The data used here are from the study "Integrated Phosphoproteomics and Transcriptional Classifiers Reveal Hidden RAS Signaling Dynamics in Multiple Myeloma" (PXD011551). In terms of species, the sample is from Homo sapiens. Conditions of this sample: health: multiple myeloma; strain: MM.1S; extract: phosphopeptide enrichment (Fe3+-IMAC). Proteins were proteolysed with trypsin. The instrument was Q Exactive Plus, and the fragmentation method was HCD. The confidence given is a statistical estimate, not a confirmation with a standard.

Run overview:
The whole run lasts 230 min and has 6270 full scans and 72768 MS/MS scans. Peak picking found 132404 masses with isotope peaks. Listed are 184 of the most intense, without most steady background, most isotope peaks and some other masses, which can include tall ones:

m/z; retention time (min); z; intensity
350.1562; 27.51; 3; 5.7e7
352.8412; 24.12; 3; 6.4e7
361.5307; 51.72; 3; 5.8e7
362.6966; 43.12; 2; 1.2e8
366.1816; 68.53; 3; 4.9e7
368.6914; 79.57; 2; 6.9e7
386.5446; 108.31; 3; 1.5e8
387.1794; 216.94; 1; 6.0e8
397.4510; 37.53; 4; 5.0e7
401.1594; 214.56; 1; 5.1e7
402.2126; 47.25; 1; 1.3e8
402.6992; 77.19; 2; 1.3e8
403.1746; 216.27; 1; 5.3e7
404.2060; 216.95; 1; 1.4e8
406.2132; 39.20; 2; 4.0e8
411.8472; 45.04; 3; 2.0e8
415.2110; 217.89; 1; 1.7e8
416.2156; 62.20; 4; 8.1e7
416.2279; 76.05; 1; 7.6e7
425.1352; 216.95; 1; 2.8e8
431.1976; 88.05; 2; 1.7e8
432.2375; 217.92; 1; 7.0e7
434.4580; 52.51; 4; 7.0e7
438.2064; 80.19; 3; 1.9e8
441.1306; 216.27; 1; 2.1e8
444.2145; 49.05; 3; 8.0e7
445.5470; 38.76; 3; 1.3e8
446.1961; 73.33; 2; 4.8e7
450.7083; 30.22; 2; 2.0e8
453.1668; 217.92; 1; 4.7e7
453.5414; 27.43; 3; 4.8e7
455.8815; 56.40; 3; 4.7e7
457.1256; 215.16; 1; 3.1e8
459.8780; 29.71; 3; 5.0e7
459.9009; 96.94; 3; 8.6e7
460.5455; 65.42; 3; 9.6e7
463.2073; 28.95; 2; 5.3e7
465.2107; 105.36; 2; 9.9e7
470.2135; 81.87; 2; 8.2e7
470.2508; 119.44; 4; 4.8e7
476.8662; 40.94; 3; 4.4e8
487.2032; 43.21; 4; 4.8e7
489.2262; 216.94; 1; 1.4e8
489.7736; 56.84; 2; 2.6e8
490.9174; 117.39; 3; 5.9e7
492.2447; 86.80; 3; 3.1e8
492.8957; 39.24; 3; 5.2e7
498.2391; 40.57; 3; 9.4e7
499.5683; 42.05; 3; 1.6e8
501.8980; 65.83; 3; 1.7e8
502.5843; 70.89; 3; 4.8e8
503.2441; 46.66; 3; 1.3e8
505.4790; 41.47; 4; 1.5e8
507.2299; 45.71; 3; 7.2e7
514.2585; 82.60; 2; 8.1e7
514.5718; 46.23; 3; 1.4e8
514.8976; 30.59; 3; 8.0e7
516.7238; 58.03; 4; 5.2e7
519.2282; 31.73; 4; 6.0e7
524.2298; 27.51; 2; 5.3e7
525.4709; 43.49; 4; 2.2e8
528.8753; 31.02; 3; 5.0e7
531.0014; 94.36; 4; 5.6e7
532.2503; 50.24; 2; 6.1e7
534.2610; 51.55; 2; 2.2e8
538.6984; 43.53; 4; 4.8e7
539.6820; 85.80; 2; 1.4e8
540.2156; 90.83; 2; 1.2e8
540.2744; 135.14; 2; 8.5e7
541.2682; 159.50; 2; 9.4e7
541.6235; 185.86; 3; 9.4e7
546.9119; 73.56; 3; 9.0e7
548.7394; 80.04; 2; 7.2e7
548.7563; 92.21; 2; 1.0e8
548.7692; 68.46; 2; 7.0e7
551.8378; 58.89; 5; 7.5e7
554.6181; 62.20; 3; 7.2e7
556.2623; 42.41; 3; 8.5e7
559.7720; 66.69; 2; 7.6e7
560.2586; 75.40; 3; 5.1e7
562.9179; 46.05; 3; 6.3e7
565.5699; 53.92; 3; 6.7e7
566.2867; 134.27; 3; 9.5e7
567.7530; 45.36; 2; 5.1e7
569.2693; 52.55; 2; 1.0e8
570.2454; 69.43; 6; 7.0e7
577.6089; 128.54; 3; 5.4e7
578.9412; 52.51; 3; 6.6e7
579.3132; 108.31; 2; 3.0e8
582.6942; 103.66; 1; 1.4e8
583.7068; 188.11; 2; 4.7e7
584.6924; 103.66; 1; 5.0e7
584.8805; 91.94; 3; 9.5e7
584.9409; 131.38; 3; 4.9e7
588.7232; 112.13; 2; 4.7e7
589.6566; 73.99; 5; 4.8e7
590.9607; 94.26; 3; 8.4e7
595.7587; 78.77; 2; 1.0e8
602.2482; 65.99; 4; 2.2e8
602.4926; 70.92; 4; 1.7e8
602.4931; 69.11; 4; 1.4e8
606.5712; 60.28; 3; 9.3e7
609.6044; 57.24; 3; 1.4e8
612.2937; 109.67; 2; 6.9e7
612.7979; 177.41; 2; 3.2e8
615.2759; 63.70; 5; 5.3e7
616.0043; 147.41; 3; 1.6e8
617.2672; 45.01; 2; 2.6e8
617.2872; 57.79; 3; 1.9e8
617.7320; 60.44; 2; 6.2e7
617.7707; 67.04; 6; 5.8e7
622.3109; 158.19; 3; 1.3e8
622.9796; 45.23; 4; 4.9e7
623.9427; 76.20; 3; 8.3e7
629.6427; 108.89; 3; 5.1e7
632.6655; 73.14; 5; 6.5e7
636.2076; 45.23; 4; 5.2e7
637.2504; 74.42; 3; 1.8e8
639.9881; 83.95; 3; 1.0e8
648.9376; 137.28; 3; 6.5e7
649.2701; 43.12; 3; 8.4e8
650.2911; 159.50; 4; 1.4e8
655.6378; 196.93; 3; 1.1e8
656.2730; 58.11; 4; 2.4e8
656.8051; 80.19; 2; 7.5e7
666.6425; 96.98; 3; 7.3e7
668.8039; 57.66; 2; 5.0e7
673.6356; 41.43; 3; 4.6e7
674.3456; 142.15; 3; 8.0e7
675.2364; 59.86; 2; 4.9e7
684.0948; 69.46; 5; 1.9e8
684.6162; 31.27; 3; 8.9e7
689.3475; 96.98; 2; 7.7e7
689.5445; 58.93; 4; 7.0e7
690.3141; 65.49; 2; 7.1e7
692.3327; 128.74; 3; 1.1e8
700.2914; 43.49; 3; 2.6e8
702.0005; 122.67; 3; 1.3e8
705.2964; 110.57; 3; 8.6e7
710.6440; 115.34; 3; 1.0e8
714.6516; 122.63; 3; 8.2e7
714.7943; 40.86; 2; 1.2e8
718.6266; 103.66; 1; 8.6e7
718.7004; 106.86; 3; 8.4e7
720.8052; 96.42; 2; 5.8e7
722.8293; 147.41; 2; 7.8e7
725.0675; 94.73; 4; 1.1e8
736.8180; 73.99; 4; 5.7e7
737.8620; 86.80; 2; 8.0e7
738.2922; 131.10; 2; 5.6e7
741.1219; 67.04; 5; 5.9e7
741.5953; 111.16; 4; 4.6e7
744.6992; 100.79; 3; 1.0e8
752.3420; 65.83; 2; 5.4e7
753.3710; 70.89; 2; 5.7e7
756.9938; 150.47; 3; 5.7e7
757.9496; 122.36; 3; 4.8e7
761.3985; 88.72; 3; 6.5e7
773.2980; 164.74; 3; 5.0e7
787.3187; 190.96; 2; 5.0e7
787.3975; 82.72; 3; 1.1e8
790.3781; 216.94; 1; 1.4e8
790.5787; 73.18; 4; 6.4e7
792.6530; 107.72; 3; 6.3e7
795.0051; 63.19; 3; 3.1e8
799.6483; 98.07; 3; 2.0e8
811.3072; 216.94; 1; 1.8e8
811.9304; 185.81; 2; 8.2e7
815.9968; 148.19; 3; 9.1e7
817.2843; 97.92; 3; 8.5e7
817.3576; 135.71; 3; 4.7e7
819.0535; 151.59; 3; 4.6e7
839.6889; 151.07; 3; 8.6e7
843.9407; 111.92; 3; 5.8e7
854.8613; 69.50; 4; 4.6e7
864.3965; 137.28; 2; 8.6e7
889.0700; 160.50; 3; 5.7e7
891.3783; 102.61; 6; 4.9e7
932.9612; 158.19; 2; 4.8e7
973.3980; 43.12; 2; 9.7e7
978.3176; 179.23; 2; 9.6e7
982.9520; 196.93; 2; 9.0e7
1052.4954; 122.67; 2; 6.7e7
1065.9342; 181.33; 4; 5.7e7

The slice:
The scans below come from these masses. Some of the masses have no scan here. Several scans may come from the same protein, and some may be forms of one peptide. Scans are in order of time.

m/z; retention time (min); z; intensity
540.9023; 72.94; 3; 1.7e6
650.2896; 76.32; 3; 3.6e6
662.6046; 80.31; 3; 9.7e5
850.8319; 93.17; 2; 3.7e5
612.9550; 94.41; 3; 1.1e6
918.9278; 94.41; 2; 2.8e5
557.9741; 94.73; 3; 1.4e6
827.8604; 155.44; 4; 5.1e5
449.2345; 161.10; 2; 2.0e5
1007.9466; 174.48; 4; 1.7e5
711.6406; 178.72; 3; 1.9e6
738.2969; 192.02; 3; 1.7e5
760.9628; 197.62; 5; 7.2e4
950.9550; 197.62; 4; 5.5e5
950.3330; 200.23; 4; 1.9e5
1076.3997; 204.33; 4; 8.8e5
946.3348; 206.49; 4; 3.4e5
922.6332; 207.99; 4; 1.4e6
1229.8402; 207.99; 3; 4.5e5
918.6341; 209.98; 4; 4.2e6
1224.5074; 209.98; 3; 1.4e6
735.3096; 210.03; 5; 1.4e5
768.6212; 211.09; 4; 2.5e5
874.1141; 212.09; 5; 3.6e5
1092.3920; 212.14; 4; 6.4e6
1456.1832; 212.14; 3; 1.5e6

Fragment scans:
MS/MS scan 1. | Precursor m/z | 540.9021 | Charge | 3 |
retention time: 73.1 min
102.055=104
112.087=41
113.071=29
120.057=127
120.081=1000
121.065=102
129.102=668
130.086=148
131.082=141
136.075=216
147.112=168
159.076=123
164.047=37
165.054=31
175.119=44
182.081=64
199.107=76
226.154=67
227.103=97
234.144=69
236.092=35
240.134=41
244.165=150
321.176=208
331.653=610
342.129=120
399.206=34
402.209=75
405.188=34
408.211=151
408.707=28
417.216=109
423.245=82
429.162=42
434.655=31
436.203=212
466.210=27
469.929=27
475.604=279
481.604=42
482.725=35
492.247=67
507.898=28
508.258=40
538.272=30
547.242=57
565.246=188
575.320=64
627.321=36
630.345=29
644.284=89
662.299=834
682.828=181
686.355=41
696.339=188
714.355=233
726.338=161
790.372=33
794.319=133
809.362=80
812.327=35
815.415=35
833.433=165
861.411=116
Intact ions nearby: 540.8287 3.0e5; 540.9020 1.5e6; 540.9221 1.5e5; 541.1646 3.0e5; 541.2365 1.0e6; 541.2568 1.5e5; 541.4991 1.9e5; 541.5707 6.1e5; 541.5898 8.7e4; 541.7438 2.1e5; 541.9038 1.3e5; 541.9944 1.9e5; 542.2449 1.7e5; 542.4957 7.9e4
Interpretation: ASSRVS[Phospho]GSFPEDSSK - fairly high
Source protein: Syntaxin-7 (STX7, O15400)
Annotated peaks: 102.06 immonium E | 112.09 immonium R-NH3 | 120.08 immonium F | 129.10 y1-H2O | 130.09 y1-NH3 | 131.08 a2 | 147.11 y1 | 159.08 b2 | 199.11 internal PE-CO | 227.10 internal PE | 234.14 y2 | 321.18 y3 | 331.65 y6 2+ | 342.13 internal PED | 402.21 b4 | 405.19 y7 2+ | 429.16 internal PEDS | 436.20 y4 | 565.25 y5 | 627.32 b7-H3PO4 | 644.28 y6-H2O | 662.30 y6 | 682.83 y13-H3PO4 2+ | 714.36 b8-H3PO4 | 726.34 y14-H3PO4 2+ | 794.32 b8-H2O | 809.36 y7 | 812.33 b8

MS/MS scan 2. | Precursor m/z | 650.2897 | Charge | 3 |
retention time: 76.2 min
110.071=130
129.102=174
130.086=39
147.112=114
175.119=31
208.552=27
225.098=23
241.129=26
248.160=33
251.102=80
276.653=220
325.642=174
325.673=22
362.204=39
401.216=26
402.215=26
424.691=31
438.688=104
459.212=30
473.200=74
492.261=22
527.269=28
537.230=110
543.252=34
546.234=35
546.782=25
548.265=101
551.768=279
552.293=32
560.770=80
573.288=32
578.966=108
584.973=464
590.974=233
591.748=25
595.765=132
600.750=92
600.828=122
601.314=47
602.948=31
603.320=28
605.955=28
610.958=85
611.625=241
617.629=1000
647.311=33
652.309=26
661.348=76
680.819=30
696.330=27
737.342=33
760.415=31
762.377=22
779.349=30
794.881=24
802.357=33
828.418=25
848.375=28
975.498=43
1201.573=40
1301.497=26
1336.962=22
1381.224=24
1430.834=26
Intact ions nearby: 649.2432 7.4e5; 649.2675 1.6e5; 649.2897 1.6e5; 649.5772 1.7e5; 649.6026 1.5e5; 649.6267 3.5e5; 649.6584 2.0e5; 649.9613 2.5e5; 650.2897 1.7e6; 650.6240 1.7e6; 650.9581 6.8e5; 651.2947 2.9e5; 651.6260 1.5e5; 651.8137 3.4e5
Interpretation: TRS[Phospho]RS[Phospho]PESQVIGENTK - medium / T[Phospho]RSRS[Phospho]PESQVIGENTK - very low
Source protein: Isoform 2 of Zinc finger Ran-binding domain-containing protein 2 (ZRANB2, O95218-2)
Annotated peaks (best match): 129.10 y1-H2O | 130.09 y1-NH3 | 147.11 y1 | 241.13 b2-NH3 | 248.16 y2 | 325.64 b5-H3PO4 2+ | 362.20 y3 | 438.69 b7-H3PO4 2+ | 546.23 b9-H3PO4 2+ | 548.27 y5 | 595.77 b10-H3PO4 2+ | 601.31 y11 2+ | 617.63 prec-H3PO4 3+ | 652.31 b11-H3PO4 2+ | 661.35 y6 | 680.82 b12-H3PO4 2+ | 760.42 y7 | 802.36 b14-H3PO4 2+ | 975.50 y9

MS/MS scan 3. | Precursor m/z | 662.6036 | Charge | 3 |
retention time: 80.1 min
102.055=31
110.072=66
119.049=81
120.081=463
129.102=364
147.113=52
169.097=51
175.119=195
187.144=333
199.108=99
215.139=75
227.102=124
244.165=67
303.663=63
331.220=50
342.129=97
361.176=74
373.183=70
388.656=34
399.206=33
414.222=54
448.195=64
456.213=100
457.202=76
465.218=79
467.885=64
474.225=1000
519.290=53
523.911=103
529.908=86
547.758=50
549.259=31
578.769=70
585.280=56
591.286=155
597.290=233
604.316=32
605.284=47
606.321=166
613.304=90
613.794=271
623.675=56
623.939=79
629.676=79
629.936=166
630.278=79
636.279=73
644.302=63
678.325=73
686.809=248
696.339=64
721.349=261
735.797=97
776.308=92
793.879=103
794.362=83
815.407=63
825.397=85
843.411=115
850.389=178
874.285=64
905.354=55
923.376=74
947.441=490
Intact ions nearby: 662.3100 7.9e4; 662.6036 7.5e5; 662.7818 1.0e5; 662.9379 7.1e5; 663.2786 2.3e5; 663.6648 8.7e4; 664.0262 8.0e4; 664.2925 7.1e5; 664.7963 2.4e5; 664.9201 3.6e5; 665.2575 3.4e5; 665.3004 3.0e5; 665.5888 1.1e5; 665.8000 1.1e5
Interpretation: AS[Phospho]SRVS[Phospho]GSFPEDSSKER - low / AS[Phospho]S[Phospho]RVSGSFPEDSSKER - very low / ASS[Phospho]RVS[Phospho]GSFPEDSSKER - very low
Source protein: Syntaxin-7 (STX7, O15400)
Annotated peaks (best match): 102.06 immonium E | 120.08 immonium F | 175.12 y1 | 199.11 internal PE-CO | 227.10 internal PE | 303.66 y5 2+ | 342.13 internal PED | 361.18 y6 2+ | 465.22 y8-H2O 2+ | 474.23 y8 2+ | 519.29 y4 | 547.76 y9 2+ | 606.32 y5 | 721.35 y6 | 825.40 y15-H3PO4 2+ | 850.39 y7 | 874.29 b8-H2O | 947.44 y8

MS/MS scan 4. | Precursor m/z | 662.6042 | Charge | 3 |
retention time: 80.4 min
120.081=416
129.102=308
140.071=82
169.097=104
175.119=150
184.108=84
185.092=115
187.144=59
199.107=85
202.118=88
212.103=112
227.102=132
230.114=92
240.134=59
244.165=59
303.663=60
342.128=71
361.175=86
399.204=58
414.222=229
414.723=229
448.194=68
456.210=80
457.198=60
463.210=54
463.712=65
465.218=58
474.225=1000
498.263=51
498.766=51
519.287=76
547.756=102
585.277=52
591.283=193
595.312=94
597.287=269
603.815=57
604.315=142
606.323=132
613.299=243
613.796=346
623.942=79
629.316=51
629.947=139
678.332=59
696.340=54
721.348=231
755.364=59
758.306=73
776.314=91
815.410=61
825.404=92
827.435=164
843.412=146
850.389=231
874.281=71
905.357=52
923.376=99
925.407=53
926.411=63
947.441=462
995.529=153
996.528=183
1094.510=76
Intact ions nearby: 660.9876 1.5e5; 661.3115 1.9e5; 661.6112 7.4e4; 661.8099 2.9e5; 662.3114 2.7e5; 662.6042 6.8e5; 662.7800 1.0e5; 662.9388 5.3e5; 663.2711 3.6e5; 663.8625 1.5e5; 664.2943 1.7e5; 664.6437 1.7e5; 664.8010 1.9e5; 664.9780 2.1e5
Interpretation: AS[Phospho]SRVS[Phospho]GSFPEDSSKER - very low / AS[Phospho]S[Phospho]RVSGSFPEDSSKER - very low / ASS[Phospho]RVS[Phospho]GSFPEDSSKER - very low
Source protein: Syntaxin-7 (STX7, O15400)
Annotated peaks (best match): 120.08 immonium F | 175.12 y1 | 199.11 internal PE-CO | 227.10 internal PE | 303.66 y5 2+ | 342.13 internal PED | 361.18 y6 2+ | 465.22 y8-H2O 2+ | 474.23 y8 2+ | 519.29 y4 | 547.76 y9 2+ | 606.32 y5 | 629.95 prec-H3PO4 3+ | 721.35 y6 | 825.40 y15-H3PO4 2+ | 850.39 y7 | 874.28 b8-H2O | 947.44 y8 | 1094.51 y9

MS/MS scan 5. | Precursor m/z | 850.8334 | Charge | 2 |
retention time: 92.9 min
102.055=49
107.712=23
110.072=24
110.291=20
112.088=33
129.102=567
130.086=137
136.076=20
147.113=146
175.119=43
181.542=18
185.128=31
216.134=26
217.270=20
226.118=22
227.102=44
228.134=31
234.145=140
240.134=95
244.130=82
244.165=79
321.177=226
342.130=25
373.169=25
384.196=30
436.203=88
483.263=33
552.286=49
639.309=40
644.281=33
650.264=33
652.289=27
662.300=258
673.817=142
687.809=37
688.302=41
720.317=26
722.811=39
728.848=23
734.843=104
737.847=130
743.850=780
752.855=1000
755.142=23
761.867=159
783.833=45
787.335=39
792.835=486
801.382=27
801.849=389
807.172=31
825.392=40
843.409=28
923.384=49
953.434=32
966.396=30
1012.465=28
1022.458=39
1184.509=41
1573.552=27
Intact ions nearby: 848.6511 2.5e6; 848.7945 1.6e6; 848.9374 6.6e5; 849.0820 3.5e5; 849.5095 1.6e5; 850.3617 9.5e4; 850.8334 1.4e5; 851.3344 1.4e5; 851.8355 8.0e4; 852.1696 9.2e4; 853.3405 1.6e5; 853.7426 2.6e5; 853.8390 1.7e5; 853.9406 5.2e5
Relative to scan 1, this peptide measures about 79.97 Da heavier. Shared peaks include that scan's y1, y2, y3, y4 and y6.
Interpretation: ASS[Phospho]RVS[Phospho]GSFPEDSSK - medium / ASS[Phospho]RVSGS[Phospho]FPEDSSK - very low / AS[Phospho]SRVS[Phospho]GSFPEDSSK - very low
Source protein: Syntaxin-7 (STX7, O15400)
Annotated peaks (best match): 102.06 immonium E | 112.09 immonium R-NH3 | 129.10 y1-H2O | 130.09 y1-NH3 | 147.11 y1 | 216.13 y2-H2O | 234.15 y2 | 321.18 y3 | 342.13 internal PED | 384.20 b4-H3PO4 | 436.20 y4 | 483.26 b5-H3PO4 | 639.31 y12-H3PO4 2+ | 650.26 b6-H3PO4 | 662.30 y6 | 688.30 y12 2+ | 722.81 y13-H3PO4 2+ | 801.85 prec-H3PO4 2+

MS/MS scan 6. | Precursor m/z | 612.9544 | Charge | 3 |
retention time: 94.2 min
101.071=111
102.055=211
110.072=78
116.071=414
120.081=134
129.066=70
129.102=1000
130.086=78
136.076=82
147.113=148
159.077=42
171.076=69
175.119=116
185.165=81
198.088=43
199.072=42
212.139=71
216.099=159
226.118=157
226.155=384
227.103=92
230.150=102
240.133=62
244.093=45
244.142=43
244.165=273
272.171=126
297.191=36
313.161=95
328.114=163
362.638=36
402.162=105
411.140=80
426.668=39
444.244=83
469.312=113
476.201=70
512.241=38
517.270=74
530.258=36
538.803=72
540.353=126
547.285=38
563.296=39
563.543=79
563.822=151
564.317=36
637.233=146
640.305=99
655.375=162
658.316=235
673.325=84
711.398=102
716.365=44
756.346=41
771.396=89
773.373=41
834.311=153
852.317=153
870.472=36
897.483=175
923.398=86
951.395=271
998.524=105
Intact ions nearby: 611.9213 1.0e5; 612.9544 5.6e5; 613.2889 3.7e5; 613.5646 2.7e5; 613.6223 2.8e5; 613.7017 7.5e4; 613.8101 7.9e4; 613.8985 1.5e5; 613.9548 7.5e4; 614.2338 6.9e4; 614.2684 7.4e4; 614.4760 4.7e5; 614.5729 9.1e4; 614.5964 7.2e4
Interpretation: SRS[Phospho]PESQVIGENTKQP - high
Source protein: Isoform 2 of Zinc finger Ran-binding domain-containing protein 2 (ZRANB2, O95218-2)
Annotated peaks: 101.07 immonium Q | 102.06 immonium E | 116.07 y1 | 226.12 y2-H2O | 227.10 y2-NH3 | 244.14 b2 | 313.16 b3-H3PO4 | 362.64 b6 2+ | 402.16 internal GENT | 411.14 b3 | 426.67 b7 2+ | 476.20 b8 2+ | 637.23 b5 | 716.37 y6 | 756.35 y7-NH3 | 773.37 y7 | 834.31 b7-H2O | 923.40 a8 | 951.40 b8

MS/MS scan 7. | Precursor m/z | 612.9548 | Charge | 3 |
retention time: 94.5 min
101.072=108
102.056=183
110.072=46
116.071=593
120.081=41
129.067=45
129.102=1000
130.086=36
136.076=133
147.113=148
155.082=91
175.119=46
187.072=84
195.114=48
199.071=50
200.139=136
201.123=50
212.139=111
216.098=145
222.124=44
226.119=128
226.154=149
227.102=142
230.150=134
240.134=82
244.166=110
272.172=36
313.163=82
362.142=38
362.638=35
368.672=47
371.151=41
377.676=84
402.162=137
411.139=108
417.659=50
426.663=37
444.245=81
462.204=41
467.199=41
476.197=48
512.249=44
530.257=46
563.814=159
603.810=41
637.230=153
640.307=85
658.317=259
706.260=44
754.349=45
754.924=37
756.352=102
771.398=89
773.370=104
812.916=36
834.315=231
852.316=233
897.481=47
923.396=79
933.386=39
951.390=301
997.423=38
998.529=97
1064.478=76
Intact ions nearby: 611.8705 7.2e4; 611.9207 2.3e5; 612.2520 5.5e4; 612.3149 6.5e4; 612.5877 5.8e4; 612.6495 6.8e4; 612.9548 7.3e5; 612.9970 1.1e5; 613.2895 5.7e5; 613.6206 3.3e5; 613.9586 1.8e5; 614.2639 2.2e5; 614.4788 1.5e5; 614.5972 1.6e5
Same precursor as scan 6 and at about the same time. Recurring here: scan 6's b3, b5, b6 2+, b7 2+, b8, b8 2+, y1 and y7.
Interpretation: SRS[Phospho]PESQVIGENTKQP - fairly high / S[Phospho]RSPESQVIGENTKQP - very low
Source protein: Isoform 2 of Zinc finger Ran-binding domain-containing protein 2 (ZRANB2, O95218-2)
Annotated peaks (best match): 101.07 immonium Q | 102.06 immonium E | 116.07 y1 | 226.12 y2-H2O | 227.10 y2-NH3 | 313.16 b3-H3PO4 | 362.64 b6 2+ | 377.68 b7-H3PO4 2+ | 402.16 internal GENT | 411.14 b3 | 417.66 b7-H2O 2+ | 426.66 b7 2+ | 467.20 b8-H2O 2+ | 476.20 b8 2+ | 637.23 b5 | 706.26 b6-H2O | 754.35 b7-H3PO4 | 756.35 y7-NH3 | 773.37 y7 | 834.32 b7-H2O | 852.32 b7 | 923.40 a8 | 933.39 b8-H2O | 951.39 b8 | 1064.48 b9

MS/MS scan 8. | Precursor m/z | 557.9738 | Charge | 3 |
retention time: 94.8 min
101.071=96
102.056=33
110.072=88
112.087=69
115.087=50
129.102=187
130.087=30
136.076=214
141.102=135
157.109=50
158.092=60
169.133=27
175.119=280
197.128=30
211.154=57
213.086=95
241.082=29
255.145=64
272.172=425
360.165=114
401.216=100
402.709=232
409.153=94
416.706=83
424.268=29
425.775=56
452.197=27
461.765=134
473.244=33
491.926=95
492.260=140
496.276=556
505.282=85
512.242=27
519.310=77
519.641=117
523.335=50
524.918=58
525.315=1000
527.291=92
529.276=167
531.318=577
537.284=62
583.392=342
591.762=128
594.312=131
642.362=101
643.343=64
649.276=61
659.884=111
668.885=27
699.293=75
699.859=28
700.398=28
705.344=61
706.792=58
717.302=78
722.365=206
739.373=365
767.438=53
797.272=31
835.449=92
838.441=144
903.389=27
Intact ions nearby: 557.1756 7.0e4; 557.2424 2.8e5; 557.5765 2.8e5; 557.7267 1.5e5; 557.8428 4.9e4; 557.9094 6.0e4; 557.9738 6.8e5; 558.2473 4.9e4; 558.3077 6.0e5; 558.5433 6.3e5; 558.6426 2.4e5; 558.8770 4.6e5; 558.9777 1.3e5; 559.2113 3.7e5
Interpretation: RVPAVQRDS[Phospho]PVIVR - high
Source protein: Protein capicua homolog (CIC, Q96RK0)
Annotated peaks: 101.07 immonium Q | 112.09 immonium R-NH3 | 157.11 y1-H2O | 158.09 y1-NH3 | 175.12 y1 | 424.27 b4 | 461.77 b8 2+ | 496.28 b9-H3PO4 2+ | 523.34 b5 | 525.32 prec-H3PO4 3+ | 583.39 y5 | 659.88 y12-H3PO4 2+ | 767.44 y7-H3PO4

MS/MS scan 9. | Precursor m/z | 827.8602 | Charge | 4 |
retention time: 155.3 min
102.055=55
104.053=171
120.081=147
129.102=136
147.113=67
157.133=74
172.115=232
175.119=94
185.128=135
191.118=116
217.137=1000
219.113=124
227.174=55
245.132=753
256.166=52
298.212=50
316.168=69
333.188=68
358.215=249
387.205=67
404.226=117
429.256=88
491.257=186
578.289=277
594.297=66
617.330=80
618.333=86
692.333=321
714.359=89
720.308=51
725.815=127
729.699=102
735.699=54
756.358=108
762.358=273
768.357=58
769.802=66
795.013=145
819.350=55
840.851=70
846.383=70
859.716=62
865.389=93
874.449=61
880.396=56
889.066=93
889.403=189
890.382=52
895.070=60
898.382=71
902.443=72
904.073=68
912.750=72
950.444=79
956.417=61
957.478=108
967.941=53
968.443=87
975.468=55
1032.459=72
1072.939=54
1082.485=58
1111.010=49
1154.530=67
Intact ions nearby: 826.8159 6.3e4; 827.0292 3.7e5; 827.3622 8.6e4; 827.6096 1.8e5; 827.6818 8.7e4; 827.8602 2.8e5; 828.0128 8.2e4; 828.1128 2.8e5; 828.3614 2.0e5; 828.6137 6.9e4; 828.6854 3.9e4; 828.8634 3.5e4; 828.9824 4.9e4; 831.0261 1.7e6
Interpretation: MLLAAGSAASGNNHRDDDTAS[Phospho]VTS[Phospho]LNSSATGR isolated at M+1 - very low / MLLAAGS[Phospho]AASGNNHRDDDTASVTS[Phospho]LNSSATGR isolated at M+1 - very low / MLLAAGSAAS[Phospho]GNNHRDDDTASVTS[Phospho]LNSSATGR isolated at M+1 - very low / MLLAAGSAASGNNHRDDDT[Phospho]ASVTS[Phospho]LNSSATGR isolated at M+1 - very low
Source protein: Transcription initiation factor TFIID subunit 1 (TAF1, P21675), if the peptide is right
Annotated peaks (best match): 104.05 immonium M | 157.13 internal LA-CO | 175.12 y1 | 185.13 internal LA | 217.14 a2 | 227.17 internal LL | 245.13 b2 | 256.17 internal LAA | 298.21 internal LLA | 333.19 y3 | 358.22 b3 | 404.23 y4 | 429.26 b4 | 491.26 y5 | 578.29 y6 | 692.33 y7 | 890.38 b18-NH3 2+ | 1154.53 y11-H2O

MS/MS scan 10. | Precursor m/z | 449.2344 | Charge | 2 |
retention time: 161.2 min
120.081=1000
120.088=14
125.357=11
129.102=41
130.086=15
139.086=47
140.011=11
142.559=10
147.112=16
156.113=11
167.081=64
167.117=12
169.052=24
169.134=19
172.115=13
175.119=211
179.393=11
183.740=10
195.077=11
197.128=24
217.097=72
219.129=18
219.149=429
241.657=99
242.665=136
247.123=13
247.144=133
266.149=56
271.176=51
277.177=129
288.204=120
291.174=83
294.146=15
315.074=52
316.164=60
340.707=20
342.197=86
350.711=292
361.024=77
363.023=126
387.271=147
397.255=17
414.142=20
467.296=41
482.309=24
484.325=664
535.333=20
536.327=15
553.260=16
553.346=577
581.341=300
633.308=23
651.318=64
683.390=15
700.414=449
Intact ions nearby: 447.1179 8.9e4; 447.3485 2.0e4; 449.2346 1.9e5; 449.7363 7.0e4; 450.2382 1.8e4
Interpretation: VFS[Phospho]PVIR - high
Source protein: Protein capicua homolog (CIC, Q96RK0)
Annotated peaks: 120.08 immonium F | 169.13 internal PV-CO | 175.12 y1 | 197.13 internal PV | 219.15 a2 | 242.67 y4 2+ | 247.14 b2 | 271.18 y2-NH3 | 277.18 y5-H3PO4 2+ | 288.20 y2 | 315.07 internal FS[Phospho] | 316.16 b3-H3PO4 | 350.71 y6-H3PO4 2+ | 387.27 y3 | 414.14 b3 | 467.30 y4-NH3 | 484.33 y4 | 553.35 y5-H3PO4 | 633.31 y5-H2O | 651.32 y5 | 700.41 y6-H3PO4

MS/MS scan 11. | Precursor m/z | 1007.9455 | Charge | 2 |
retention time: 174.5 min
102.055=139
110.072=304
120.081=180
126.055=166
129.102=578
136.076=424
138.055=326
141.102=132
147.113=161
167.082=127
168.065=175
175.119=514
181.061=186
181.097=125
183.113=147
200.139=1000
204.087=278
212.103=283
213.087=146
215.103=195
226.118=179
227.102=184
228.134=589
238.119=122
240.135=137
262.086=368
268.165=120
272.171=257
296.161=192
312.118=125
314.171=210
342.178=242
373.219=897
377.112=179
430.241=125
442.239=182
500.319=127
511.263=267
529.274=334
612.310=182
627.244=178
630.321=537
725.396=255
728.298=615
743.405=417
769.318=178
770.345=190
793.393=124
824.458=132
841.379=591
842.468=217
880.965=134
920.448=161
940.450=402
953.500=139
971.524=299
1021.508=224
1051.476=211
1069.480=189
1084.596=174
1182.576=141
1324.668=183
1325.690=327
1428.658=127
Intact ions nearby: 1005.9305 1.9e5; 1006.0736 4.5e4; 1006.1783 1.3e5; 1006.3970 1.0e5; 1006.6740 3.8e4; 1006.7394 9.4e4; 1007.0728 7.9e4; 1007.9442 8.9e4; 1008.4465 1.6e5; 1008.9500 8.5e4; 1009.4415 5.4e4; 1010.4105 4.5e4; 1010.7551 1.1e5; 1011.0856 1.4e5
Interpretation: NINM[Oxidation]DNDLEVLTSS[Phospho]PTR - fairly high
Source protein: Ubiquitin carboxyl-terminal hydrolase 16 (USP16, Q9Y5T5)
Annotated peaks: 102.06 immonium E | 175.12 y1 | 200.14 a2 | 228.13 b2 | 262.09 internal NM[Oxidation] | 342.18 b3 | 373.22 y3 | 377.11 internal NM[Oxidation]D | 442.24 y4-H3PO4 | 529.27 y5-H3PO4 | 627.24 y5 | 630.32 y6-H3PO4 | 728.30 y6 | 743.41 y7-H3PO4 | 841.38 y7 | 842.47 y8-H3PO4 | 940.45 y8 | 971.52 y9-H3PO4 | 1051.48 y9-H2O | 1084.60 y10-H3PO4 | 1182.58 y10

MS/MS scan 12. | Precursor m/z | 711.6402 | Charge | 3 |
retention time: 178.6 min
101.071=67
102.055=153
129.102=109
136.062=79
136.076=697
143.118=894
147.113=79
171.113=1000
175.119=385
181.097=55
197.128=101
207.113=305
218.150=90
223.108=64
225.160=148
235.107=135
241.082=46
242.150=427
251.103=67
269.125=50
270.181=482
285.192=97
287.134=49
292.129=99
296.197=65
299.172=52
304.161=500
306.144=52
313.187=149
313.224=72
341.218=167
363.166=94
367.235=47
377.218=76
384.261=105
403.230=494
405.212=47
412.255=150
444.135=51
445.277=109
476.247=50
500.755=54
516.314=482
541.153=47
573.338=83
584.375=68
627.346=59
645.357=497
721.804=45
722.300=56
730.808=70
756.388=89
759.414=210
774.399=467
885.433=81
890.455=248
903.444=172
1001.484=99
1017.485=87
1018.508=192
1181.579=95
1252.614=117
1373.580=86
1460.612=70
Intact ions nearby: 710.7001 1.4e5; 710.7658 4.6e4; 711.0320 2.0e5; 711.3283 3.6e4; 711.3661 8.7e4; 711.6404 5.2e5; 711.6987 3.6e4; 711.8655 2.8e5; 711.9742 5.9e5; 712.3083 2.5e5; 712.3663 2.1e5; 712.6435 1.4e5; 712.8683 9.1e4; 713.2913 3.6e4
Interpretation: GLVAAYSGDS[Phospho]DNEEELVER - medium / GLVAAYS[Phospho]GDSDNEEELVER - very low
Source protein: RNA-binding protein 5 (RBM5, P52756)
Annotated peaks (best match): 102.06 immonium E | 136.08 immonium Y | 143.12 a2 | 171.11 b2 | 175.12 y1 | 207.11 internal AY-CO | 223.11 internal YS-CO | 235.11 internal AY | 251.10 internal YS | 270.18 b3 | 287.13 y2-NH3 | 304.16 y2 | 306.14 internal AAY | 313.22 a4 | 341.22 b4 | 384.26 a5 | 403.23 y3 | 412.26 b5 | 516.31 y4 | 627.35 y5-H2O | 645.36 y5 | 730.81 y13-H3PO4 2+ | 756.39 y6-H2O | 774.40 y6 | 885.43 y7-H2O | 903.44 y7 | 1017.49 y8 | 1373.58 y12-H3PO4 | 1460.61 y13-H3PO4
Another precursor seems to contribute: AVAYQMWQNLAK [z=2] - 147.11 y1 | 218.15 y2 | 242.15 b3 | 405.21 b4 | 445.28 y4 | 573.34 y5 | 759.41 y6 | 890.46 y7 | 1018.51 y8 | 1181.58 y9 | 1252.61 y10

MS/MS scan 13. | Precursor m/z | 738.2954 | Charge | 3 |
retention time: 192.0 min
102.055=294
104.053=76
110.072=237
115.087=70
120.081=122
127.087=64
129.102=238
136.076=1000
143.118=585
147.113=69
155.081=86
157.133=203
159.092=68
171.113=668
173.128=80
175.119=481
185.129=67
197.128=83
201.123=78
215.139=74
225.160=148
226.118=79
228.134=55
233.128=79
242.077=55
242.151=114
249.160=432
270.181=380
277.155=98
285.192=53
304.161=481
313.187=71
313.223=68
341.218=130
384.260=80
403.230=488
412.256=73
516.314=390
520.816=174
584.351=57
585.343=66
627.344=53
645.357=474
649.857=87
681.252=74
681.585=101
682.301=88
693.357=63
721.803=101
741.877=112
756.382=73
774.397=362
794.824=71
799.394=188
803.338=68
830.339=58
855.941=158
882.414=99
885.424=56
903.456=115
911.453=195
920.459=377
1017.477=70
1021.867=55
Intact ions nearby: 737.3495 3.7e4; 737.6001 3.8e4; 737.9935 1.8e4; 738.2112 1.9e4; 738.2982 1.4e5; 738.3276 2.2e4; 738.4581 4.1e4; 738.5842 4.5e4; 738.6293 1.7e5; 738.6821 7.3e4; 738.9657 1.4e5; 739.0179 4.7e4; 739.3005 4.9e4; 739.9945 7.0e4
Interpretation: GLVAAYS[Phospho]GDS[Phospho]DNEEELVER - medium / GLVAAY[Phospho]S[Phospho]GDSDNEEELVER - very low / GLVAAY[Phospho]SGDS[Phospho]DNEEELVER - very low
Source protein: RNA-binding protein 5 (RBM5, P52756)
Annotated peaks (best match): 102.06 immonium E | 136.08 immonium Y | 143.12 a2 | 171.11 b2 | 175.12 y1 | 242.15 internal VAA | 270.18 b3 | 304.16 y2 | 313.22 a4 | 341.22 b4 | 384.26 a5 | 403.23 y3 | 412.26 b5 | 516.31 y4 | 627.34 y5-H2O | 645.36 y5 | 756.38 y6-H2O | 774.40 y6 | 885.42 y7-H2O | 1017.48 y8

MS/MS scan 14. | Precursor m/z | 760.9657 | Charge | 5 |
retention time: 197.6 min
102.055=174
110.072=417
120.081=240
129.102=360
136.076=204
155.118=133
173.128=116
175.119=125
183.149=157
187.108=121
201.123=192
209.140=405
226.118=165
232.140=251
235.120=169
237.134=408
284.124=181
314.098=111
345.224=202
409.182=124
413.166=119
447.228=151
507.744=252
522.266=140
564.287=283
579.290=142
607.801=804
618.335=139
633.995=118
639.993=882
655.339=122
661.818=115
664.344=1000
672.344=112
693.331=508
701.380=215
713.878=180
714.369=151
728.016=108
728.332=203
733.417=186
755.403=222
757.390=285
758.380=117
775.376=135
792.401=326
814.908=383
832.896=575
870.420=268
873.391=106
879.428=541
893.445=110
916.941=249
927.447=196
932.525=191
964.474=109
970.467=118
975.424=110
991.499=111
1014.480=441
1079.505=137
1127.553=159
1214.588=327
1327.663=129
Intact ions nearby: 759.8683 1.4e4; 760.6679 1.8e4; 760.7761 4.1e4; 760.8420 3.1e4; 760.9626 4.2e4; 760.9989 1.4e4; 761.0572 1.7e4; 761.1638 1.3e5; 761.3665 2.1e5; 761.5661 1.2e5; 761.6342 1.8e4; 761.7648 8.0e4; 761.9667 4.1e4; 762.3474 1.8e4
Interpretation: HVGDLGNVTADKDGVADVS[Phospho]IEDSVISLSGDHC[Carbamidomethyl]IIGR - high
Source protein: Superoxide dismutase [Cu-Zn] (SOD1, P00441)
Annotated peaks: 102.06 immonium E | 110.07 immonium H | 173.13 internal VT-CO | 175.12 y1 | 187.11 internal SV | 201.12 internal VT | 209.14 a2 | 232.14 y2 | 237.13 b2 | 345.22 y3 | 409.18 b4 | 447.23 b9 2+ | 507.74 y9 2+ | 522.27 b5 | 564.29 y10 2+ | 579.29 b6 | 607.80 y11 2+ | 618.34 y5 | 655.34 y12-H2O 2+ | 661.82 b13 2+ | 664.34 y12 2+ | 693.33 b7 | 713.88 y13 2+ | 755.40 y6 | 757.39 y14 2+ | 775.38 b16 2+ | 792.40 b8 | 814.91 y15 2+ | 832.90 b17 2+ | 870.42 y7 | 879.43 y16 2+ | 893.45 b9 | 916.94 b19-H3PO4 2+ | 927.45 y8 | 964.47 b10 | 970.47 y18-H3PO4 2+ | 1014.48 y9 | 1079.51 b11 | 1127.55 y10 | 1214.59 y11 | 1327.66 y12

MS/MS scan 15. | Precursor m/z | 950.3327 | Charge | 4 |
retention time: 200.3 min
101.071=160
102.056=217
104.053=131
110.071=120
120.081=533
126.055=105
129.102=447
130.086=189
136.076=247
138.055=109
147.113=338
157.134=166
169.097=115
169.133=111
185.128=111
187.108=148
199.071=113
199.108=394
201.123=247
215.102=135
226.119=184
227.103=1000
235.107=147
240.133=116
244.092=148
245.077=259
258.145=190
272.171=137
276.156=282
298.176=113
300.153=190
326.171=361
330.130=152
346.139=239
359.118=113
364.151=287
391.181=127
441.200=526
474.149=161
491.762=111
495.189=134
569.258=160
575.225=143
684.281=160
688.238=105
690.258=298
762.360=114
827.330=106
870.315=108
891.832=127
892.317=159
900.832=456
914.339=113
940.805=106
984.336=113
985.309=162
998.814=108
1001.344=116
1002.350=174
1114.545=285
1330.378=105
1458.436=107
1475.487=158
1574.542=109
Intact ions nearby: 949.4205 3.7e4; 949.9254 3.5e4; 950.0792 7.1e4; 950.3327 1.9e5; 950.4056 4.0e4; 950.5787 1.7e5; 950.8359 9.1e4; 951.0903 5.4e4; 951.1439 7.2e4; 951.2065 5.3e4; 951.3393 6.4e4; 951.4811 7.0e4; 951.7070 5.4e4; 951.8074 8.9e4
Interpretation: FSEMM[Oxidation]NNMGGDEDVDLPEVDGADDDS[Phospho]QDS[Phospho]DDEK isolated at M+1 - medium / FSEMMNNM[Oxidation]GGDEDVDLPEVDGADDDS[Phospho]QDS[Phospho]DDEK isolated at M+1 - very low / FSEM[Oxidation]MNNMGGDEDVDLPEVDGADDDS[Phospho]QDS[Phospho]DDEK isolated at M+1 - very low
Source protein: Prostaglandin E synthase 3 (PTGES3, Q15185)
Annotated peaks (best match): 101.07 immonium Q | 102.06 immonium E | 104.05 immonium M | 120.08 immonium F | 129.10 y1-H2O | 130.09 y1-NH3 | 147.11 y1 | 235.11 b2 | 244.09 internal DGA | 258.15 y2-H2O | 276.16 y2 | 326.17 internal DLP | 330.13 internal DVD | 346.14 b3-H2O | 359.12 internal GGDE | 364.15 b3 | 391.18 y3 | 441.20 internal PEVD | 495.19 b4 | 569.26 internal PEVDGA | 575.23 y5-H3PO4 | 690.26 y6-H3PO4 | 870.32 b7 | 984.34 b8-NH3 | 985.31 y8-H3PO4 | 998.81 y17 2+ | 1001.34 b8 | 1002.35 b8 isotope | 1330.38 y11-H3PO4 | 1458.44 y13-H3PO4

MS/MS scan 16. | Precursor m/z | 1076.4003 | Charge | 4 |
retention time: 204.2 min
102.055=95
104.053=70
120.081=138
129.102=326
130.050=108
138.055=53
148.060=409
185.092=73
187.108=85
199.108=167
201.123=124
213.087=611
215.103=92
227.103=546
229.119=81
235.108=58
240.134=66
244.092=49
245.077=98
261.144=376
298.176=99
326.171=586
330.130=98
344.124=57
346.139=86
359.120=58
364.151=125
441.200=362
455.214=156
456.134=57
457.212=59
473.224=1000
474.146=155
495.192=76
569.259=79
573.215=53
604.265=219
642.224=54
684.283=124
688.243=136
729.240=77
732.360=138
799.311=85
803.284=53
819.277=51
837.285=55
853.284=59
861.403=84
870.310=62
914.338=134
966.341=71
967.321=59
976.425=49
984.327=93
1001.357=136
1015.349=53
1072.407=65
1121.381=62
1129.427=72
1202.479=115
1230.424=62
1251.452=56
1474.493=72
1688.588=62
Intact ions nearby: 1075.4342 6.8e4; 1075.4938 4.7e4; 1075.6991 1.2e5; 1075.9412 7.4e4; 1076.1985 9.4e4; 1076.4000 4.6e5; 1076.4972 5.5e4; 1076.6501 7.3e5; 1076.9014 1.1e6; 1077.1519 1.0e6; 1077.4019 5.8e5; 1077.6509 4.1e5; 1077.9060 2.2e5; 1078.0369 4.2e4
Interpretation: FSEMM[Oxidation]NNMGGDEDVDLPEVDGADDDSQDS[Phospho]DDEKMPDLE - low / FSEMM[Oxidation]NNMGGDEDVDLPEVDGADDDS[Phospho]QDSDDEKMPDLE - very low
Source protein: Prostaglandin E synthase 3 (PTGES3, Q15185)
Annotated peaks (best match): 102.06 immonium E | 104.05 immonium M | 120.08 immonium F | 130.05 y1-H2O | 148.06 y1 | 185.09 internal PD-CO | 187.11 internal DV-CO | 199.11 internal PE-CO | 201.12 internal DL-CO | 213.09 internal PD | 215.10 internal DV | 227.10 internal PE | 229.12 internal DL | 235.11 b2 | 244.09 internal QD | 245.08 internal DE | 261.14 y2 | 326.17 internal DLP | 330.13 internal DVD | 346.14 b3-H2O | 359.12 internal GGDE | 364.15 b3 | 441.20 internal PEVD | 455.21 y4-H2O | 457.21 internal MPDL | 473.22 y4 | 495.19 b4 | 569.26 internal PEVDGA | 604.27 y5 | 642.22 b5 | 732.36 y6 | 853.28 b7-NH3 | 861.40 y7 | 870.31 b7 | 976.43 y8 | 984.33 b8-NH3 | 1001.36 b8 | 1230.42 b11 | 1251.45 y22 2+ | 1474.49 b13 | 1688.59 b15

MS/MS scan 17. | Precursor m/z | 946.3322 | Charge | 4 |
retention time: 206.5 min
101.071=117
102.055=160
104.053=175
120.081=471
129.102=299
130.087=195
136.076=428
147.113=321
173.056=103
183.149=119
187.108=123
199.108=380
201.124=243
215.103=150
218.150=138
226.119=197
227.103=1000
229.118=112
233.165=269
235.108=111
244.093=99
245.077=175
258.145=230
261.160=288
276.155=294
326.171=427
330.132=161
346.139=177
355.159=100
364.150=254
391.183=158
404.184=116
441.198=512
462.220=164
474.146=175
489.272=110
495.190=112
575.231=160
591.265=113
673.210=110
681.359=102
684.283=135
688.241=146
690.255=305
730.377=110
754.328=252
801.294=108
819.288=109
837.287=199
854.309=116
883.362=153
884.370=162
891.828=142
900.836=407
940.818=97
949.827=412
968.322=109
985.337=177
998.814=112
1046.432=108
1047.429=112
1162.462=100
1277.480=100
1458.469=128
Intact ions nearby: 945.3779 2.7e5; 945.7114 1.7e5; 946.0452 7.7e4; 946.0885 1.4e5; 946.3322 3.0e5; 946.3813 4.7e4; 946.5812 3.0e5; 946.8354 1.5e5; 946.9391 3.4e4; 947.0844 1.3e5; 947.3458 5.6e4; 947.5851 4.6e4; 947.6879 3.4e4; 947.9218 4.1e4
Interpretation: FSEMMNNMGGDEDVDLPEVDGADDDS[Phospho]QDS[Phospho]DDEK isolated at M+1 - fairly high
Source protein: Prostaglandin E synthase 3 (PTGES3, Q15185)
Annotated peaks: 101.07 immonium Q | 102.06 immonium E | 104.05 immonium M | 120.08 immonium F | 129.10 y1-H2O | 130.09 y1-NH3 | 147.11 y1 | 235.11 b2 | 244.09 internal DGA | 258.15 y2-H2O | 276.16 y2 | 326.17 internal DLP | 330.13 internal DVD | 346.14 b3-H2O | 364.15 b3 | 391.18 y3 | 441.20 internal PEVD | 495.19 b4 | 575.23 y5-H3PO4 | 673.21 y5 | 690.26 y6-H3PO4 | 837.29 b7-NH3 | 854.31 b7 | 949.83 y17-H3PO4 2+ | 968.32 b8-NH3 | 998.81 y17 2+

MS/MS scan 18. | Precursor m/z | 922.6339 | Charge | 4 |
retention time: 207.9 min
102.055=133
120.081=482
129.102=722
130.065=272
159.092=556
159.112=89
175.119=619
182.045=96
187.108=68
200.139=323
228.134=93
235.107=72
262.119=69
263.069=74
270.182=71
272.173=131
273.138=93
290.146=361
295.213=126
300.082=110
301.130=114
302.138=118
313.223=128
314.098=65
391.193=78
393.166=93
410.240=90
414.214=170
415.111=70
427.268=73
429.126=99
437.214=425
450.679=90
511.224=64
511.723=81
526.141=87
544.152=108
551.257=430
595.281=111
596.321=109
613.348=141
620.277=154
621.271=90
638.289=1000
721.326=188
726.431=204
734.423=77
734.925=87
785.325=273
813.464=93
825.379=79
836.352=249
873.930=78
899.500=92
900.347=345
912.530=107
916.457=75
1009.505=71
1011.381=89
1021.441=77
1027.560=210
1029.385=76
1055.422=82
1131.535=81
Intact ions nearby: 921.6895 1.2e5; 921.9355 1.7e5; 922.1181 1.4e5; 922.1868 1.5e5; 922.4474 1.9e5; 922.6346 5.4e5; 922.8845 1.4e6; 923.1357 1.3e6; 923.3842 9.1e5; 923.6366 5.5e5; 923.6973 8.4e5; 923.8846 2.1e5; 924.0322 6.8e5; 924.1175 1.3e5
Interpretation: AKLNWLSVDFNNWKDWEDDS[Phospho]DEDM[Oxidation]SNFDR - high
Source protein: Prostaglandin E synthase 3 (PTGES3, Q15185)
Annotated peaks: 102.06 immonium E | 120.08 immonium F | 159.09 immonium W | 159.11 internal SV-CO | 175.12 y1 | 187.11 internal SV | 200.14 b2 | 228.13 internal LN | 262.12 internal FN | 263.07 internal DM[Oxidation] | 290.15 y2 | 295.21 b3-H2O | 301.13 internal NW | 313.22 b3 | 393.17 y6 2+ | 410.24 b4-NH3 | 414.21 internal LNW | 427.27 b4 | 437.21 y3 | 450.68 y7 2+ | 551.26 y4 | 596.32 b5-NH3 | 613.35 b5 | 620.28 y5-H2O | 638.29 y5 | 721.33 y6-CH4SO | 726.43 b6 | 785.33 y6 | 813.46 b7 | 836.35 y7-CH4SO | 900.35 y7 | 912.53 b8 | 916.46 b15 2+ | 1009.51 b16 2+ | 1011.38 y8-H2O | 1027.56 b9 | 1029.39 y8 | 1131.54 b18 2+

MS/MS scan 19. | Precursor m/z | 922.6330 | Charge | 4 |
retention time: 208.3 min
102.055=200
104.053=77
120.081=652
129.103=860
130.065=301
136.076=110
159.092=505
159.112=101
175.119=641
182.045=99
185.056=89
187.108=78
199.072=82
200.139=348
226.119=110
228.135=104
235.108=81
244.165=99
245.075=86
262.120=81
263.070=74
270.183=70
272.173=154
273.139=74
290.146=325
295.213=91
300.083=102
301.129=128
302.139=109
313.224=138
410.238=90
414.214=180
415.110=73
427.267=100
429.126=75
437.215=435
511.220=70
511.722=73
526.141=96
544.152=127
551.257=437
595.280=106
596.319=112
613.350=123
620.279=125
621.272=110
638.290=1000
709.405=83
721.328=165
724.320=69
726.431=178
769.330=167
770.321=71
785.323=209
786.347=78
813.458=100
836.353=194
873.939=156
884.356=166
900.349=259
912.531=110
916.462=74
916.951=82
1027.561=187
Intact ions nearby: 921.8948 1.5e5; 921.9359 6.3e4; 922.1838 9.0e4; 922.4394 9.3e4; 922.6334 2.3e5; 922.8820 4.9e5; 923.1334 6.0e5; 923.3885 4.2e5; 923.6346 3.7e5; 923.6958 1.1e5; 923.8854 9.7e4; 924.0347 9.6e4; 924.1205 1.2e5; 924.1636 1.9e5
Same precursor as scan 18 and at about the same time. Shared peaks include that scan's b15 2+, y1, y2, y3, y4, y5, y6 and y7.
Interpretation: AKLNWLSVDFNNWKDWEDDS[Phospho]DEDM[Oxidation]SNFDR - fairly high
Source protein: Prostaglandin E synthase 3 (PTGES3, Q15185)
Annotated peaks: 102.06 immonium E | 104.05 immonium M | 120.08 immonium F | 159.09 immonium W | 159.11 internal SV-CO | 175.12 y1 | 187.11 internal SV | 200.14 b2 | 228.14 internal LN | 245.08 internal ED | 262.12 internal FN | 263.07 internal DM[Oxidation] | 290.15 y2 | 295.21 b3-H2O | 301.13 internal NW | 313.22 b3 | 410.24 b4-NH3 | 414.21 internal LNW | 427.27 b4 | 437.22 y3 | 551.26 y4 | 596.32 b5-NH3 | 613.35 b5 | 620.28 y5-H2O | 638.29 y5 | 709.41 b6-NH3 | 721.33 y6-CH4SO | 726.43 b6 | 785.32 y6 | 813.46 b7 | 836.35 y7-CH4SO | 900.35 y7 | 912.53 b8 | 916.46 b15 2+ | 1027.56 b9

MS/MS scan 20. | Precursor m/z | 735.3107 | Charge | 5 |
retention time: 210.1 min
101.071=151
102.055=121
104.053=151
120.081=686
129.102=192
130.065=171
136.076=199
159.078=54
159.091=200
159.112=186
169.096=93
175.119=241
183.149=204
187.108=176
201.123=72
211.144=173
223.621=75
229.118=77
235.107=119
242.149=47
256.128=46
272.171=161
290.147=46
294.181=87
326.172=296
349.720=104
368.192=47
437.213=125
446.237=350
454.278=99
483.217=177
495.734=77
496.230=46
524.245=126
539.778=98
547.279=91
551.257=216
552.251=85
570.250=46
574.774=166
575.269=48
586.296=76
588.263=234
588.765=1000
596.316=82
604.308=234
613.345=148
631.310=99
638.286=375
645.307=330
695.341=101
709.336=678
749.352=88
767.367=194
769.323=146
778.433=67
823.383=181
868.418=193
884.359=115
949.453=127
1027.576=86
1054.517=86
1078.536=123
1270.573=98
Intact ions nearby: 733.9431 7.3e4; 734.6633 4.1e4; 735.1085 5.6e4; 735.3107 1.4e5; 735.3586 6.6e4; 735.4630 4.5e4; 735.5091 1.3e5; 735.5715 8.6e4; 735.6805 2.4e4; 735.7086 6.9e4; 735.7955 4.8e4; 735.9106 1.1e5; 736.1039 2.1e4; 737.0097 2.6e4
Interpretation: AKLNWLS[Phospho]VDFNNWKDWEDDSDEDMSNFDR isolated at M+1 - medium / AKLNWLSVDFNNWKDWEDDS[Phospho]DEDMSNFDR isolated at M+1 - very low
Source protein: Prostaglandin E synthase 3 (PTGES3, Q15185)
Annotated peaks (best match): 102.06 immonium E | 104.05 immonium M | 120.08 immonium F | 159.09 immonium W | 175.12 y1 | 290.15 y2 | 437.21 y3 | 551.26 y4 | 596.32 b5-NH3 | 613.35 b5 | 638.29 y5 | 769.32 y6 | 884.36 y7

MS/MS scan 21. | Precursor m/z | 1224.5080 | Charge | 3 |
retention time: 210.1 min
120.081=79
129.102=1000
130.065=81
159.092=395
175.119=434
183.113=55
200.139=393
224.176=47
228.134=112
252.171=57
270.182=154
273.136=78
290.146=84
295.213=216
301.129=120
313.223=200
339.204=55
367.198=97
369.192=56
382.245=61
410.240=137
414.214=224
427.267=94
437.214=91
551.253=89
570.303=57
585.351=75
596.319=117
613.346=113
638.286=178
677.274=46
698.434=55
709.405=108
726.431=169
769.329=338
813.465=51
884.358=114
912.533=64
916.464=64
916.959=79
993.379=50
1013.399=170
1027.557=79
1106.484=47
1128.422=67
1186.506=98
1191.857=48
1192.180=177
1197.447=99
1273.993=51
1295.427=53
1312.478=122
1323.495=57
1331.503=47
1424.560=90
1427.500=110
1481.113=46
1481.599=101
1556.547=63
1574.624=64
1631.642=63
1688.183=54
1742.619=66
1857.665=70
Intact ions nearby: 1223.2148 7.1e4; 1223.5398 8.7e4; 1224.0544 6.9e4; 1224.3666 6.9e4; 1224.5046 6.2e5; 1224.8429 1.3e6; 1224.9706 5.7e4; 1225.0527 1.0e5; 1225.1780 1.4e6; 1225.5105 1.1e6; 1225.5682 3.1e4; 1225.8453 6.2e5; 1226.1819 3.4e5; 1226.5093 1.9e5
Compared with scan 19, the neutral mass is about 16.00 Da lighter. Shared peaks include that scan's b8, b9, b15 2+, y1, y2, y3, y4 and y5. Moved by the same mass: scan 19's y6 to 769.33, y7 to 884.36.
Interpretation: AKLNWLSVDFNNWKDWEDDS[Phospho]DEDMSNFDR - high
Source protein: Prostaglandin E synthase 3 (PTGES3, Q15185)
Annotated peaks: 120.08 immonium F | 159.09 immonium W | 175.12 y1 | 183.11 b2-NH3 | 200.14 b2 | 228.13 internal LN | 273.14 internal NW-CO | 290.15 y2 | 295.21 b3-H2O | 301.13 internal NW | 313.22 b3 | 410.24 b4-NH3 | 414.21 internal LNW | 427.27 b4 | 437.21 y3 | 551.25 y4 | 585.35 a5 | 596.32 b5-NH3 | 613.35 b5 | 638.29 y5 | 698.43 a6 | 709.41 b6-NH3 | 726.43 b6 | 769.33 y6 | 813.47 b7 | 884.36 y7 | 912.53 b8 | 916.46 b15 2+ | 916.96 b15 2+ isotope | 993.38 y16-H3PO4 2+ | 1013.40 y8 | 1027.56 b9 | 1128.42 y9 | 1191.86 prec-H3PO4 3+ | 1197.45 y10-H3PO4 | 1273.99 y20-H3PO4 2+ | 1295.43 y10 | 1312.48 y11-H3PO4 | 1331.50 y21-H3PO4 2+ | 1424.56 y23-H3PO4 2+ | 1427.50 y12-H3PO4 | 1556.55 y13-H3PO4 | 1742.62 y14-H3PO4 | 1857.67 y15-H3PO4

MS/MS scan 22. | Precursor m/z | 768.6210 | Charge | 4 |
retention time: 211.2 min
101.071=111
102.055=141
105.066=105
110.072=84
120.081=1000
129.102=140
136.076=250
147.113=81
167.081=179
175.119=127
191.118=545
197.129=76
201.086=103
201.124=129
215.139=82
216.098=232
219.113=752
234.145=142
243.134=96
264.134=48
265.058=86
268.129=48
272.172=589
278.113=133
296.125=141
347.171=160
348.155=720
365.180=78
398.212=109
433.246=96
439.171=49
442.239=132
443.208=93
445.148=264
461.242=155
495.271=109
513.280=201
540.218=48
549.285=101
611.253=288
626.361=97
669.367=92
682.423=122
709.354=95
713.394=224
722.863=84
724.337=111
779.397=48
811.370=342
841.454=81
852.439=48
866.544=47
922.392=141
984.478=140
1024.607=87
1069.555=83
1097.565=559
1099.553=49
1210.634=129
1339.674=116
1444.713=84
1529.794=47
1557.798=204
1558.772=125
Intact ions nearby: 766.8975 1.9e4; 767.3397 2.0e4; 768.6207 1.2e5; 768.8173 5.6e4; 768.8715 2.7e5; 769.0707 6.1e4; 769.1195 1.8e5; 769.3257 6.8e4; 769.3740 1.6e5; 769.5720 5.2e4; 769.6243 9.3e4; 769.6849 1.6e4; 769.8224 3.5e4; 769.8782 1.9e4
Interpretation: FAELPEFRPEEVLPS[Phospho]PTLQSLATS[Phospho]PR - medium / FAELPEFRPEEVLPSPT[Phospho]LQSLATS[Phospho]PR - very low
Source protein: Protein capicua homolog (CIC, Q96RK0)
Annotated peaks (best match): 101.07 immonium Q | 102.06 immonium E | 120.08 immonium F | 175.12 y1 | 191.12 a2 | 197.13 internal TL-H2O | 201.09 internal AE | 201.12 internal SL | 215.14 internal TL | 216.10 internal QS | 219.11 b2 | 243.13 internal EL | 265.06 internal PS[Phospho] | 272.17 y2 | 348.16 b3 | 433.25 a4 | 439.17 y3 | 442.24 y4-H3PO4 | 461.24 b4 | 513.28 y5-H3PO4 | 540.22 y4 | 611.25 y5 | 626.36 y6-H3PO4 | 713.39 y7-H3PO4 | 722.86 b12 2+ | 724.34 y6 | 779.40 b13 2+ | 811.37 y7 | 841.45 y8-H3PO4 | 922.39 y8-NH3 | 1069.56 b9-H2O | 1444.71 b12 | 1529.79 a13 | 1557.80 b13

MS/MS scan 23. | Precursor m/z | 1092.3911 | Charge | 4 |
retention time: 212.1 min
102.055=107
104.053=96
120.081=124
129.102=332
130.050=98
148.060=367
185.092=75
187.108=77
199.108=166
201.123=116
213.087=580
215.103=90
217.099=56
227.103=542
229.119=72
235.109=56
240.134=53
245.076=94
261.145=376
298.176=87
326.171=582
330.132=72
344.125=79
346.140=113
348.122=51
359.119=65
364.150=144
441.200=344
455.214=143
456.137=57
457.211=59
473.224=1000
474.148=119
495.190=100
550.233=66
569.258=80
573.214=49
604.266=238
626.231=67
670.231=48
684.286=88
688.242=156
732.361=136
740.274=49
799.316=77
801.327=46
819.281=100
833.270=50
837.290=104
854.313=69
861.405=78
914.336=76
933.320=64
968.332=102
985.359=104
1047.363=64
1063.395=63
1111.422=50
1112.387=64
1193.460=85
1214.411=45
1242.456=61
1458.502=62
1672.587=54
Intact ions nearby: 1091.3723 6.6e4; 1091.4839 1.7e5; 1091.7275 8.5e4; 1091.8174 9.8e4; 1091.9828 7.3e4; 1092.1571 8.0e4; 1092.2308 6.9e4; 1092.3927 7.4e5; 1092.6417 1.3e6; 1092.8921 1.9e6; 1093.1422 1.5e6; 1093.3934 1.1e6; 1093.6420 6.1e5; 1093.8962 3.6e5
Interpretation: FSEMMNNMGGDEDVDLPEVDGADDDS[Phospho]QDS[Phospho]DDEKMPDLE - fairly high
Source protein: Prostaglandin E synthase 3 (PTGES3, Q15185)
Annotated peaks: 102.06 immonium E | 104.05 immonium M | 120.08 immonium F | 130.05 y1-H2O | 148.06 y1 | 185.09 internal PD-CO | 187.11 internal DV-CO | 199.11 internal PE-CO | 201.12 internal DL-CO | 213.09 internal PD | 215.10 internal DV | 217.10 b2-H2O | 227.10 internal PE | 229.12 internal DL | 235.11 b2 | 245.08 internal DE | 261.15 y2 | 326.17 internal DLP | 330.13 internal DVD | 344.13 internal MPD | 346.14 b3-H2O | 348.12 internal SEM | 359.12 internal GGDE | 364.15 b3 | 441.20 internal PEVD | 455.21 y4-H2O | 457.21 internal MPDL | 473.22 y4 | 495.19 b4 | 569.26 internal PEVDGA | 604.27 y5 | 626.23 b5 | 732.36 y6 | 740.27 b6 | 837.29 b7-NH3 | 854.31 b7 | 861.41 y7 | 968.33 b8-NH3 | 985.36 b8 | 1242.46 y22-H3PO4 2+ | 1458.50 b13 | 1672.59 b15

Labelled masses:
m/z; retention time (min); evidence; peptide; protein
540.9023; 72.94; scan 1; ASSRVS[Phospho]GSFPEDSSK; STX7
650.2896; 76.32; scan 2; TRS[Phospho]RS[Phospho]PESQVIGENTK (site uncertain); ZRANB2
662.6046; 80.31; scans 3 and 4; AS[Phospho]SRVS[Phospho]GSFPEDSSKER (site uncertain); STX7
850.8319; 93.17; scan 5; ASS[Phospho]RVS[Phospho]GSFPEDSSK (site uncertain); STX7
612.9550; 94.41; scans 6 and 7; SRS[Phospho]PESQVIGENTKQP; ZRANB2
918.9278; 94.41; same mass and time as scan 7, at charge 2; SRS[Phospho]PESQVIGENTKQP (site uncertain); ZRANB2
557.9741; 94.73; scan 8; RVPAVQRDS[Phospho]PVIVR; CIC
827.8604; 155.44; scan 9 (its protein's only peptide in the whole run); MLLAAGSAASGNNHRDDDTAS[Phospho]VTS[Phospho]LNSSATGR isolated at M+1 (only a guess); TAF1, if the peptide is right (rests on one peptide)
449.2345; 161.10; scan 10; VFS[Phospho]PVIR; CIC
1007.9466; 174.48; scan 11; NINM[Oxidation]DNDLEVLTSS[Phospho]PTR; USP16
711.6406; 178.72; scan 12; GLVAAYSGDS[Phospho]DNEEELVER (site uncertain); RBM5
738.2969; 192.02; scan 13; GLVAAYS[Phospho]GDS[Phospho]DNEEELVER (site uncertain); RBM5
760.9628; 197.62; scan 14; HVGDLGNVTADKDGVADVS[Phospho]IEDSVISLSGDHC[Carbamidomethyl]IIGR; SOD1
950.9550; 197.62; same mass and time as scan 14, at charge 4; HVGDLGNVTADKDGVADVS[Phospho]IEDSVISLSGDHC[Carbamidomethyl]IIGR; SOD1
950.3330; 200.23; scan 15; FSEMM[Oxidation]NNMGGDEDVDLPEVDGADDDS[Phospho]QDS[Phospho]DDEK isolated at M+1 (site uncertain); PTGES3
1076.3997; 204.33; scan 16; FSEMM[Oxidation]NNMGGDEDVDLPEVDGADDDSQDS[Phospho]DDEKMPDLE (site uncertain); PTGES3
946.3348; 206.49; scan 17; FSEMMNNMGGDEDVDLPEVDGADDDS[Phospho]QDS[Phospho]DDEK isolated at M+1; PTGES3
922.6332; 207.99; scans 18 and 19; AKLNWLSVDFNNWKDWEDDS[Phospho]DEDM[Oxidation]SNFDR; PTGES3
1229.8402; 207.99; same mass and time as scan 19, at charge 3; AKLNWLSVDFNNWKDWEDDS[Phospho]DEDM[Oxidation]SNFDR; PTGES3
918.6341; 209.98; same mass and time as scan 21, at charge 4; AKLNWLSVDFNNWKDWEDDS[Phospho]DEDMSNFDR; PTGES3
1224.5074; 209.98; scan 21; AKLNWLSVDFNNWKDWEDDS[Phospho]DEDMSNFDR; PTGES3
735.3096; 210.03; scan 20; AKLNWLS[Phospho]VDFNNWKDWEDDSDEDMSNFDR isolated at M+1 (site uncertain); PTGES3
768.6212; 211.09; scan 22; FAELPEFRPEEVLPS[Phospho]PTLQSLATS[Phospho]PR (site uncertain); CIC
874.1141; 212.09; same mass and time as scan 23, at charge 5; FSEMMNNMGGDEDVDLPEVDGADDDS[Phospho]QDS[Phospho]DDEKMPDLE; PTGES3
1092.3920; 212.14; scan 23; FSEMMNNMGGDEDVDLPEVDGADDDS[Phospho]QDS[Phospho]DDEKMPDLE; PTGES3
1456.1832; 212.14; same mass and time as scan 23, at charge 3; FSEMMNNMGGDEDVDLPEVDGADDDS[Phospho]QDS[Phospho]DDEKMPDLE; PTGES3

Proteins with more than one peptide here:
- Scans 1, 3, 4 and 5: 2 peptides of Syntaxin-7 (STX7, O15400). These scans cover residues 124-140 of its 261 residues.
- Scans 2, 6 and 7: 2 peptides of Isoform 2 of Zinc finger Ran-binding domain-containing protein 2 (ZRANB2, O95218-2). These scans cover residues 303-320 of its 320 residues.
- Scans 8, 10 and 22: 3 peptides of Protein capicua homolog (CIC, Q96RK0). These scans cover residues 801-814, 1403-1409 and 2268-2293 of its 2517 residues.
- Scans 15, 16, 17, 18, 19, 20, 21 and 23: 3 peptides of Prostaglandin E synthase 3 (PTGES3, Q15185). These scans cover residues 94-160 of its 160 residues.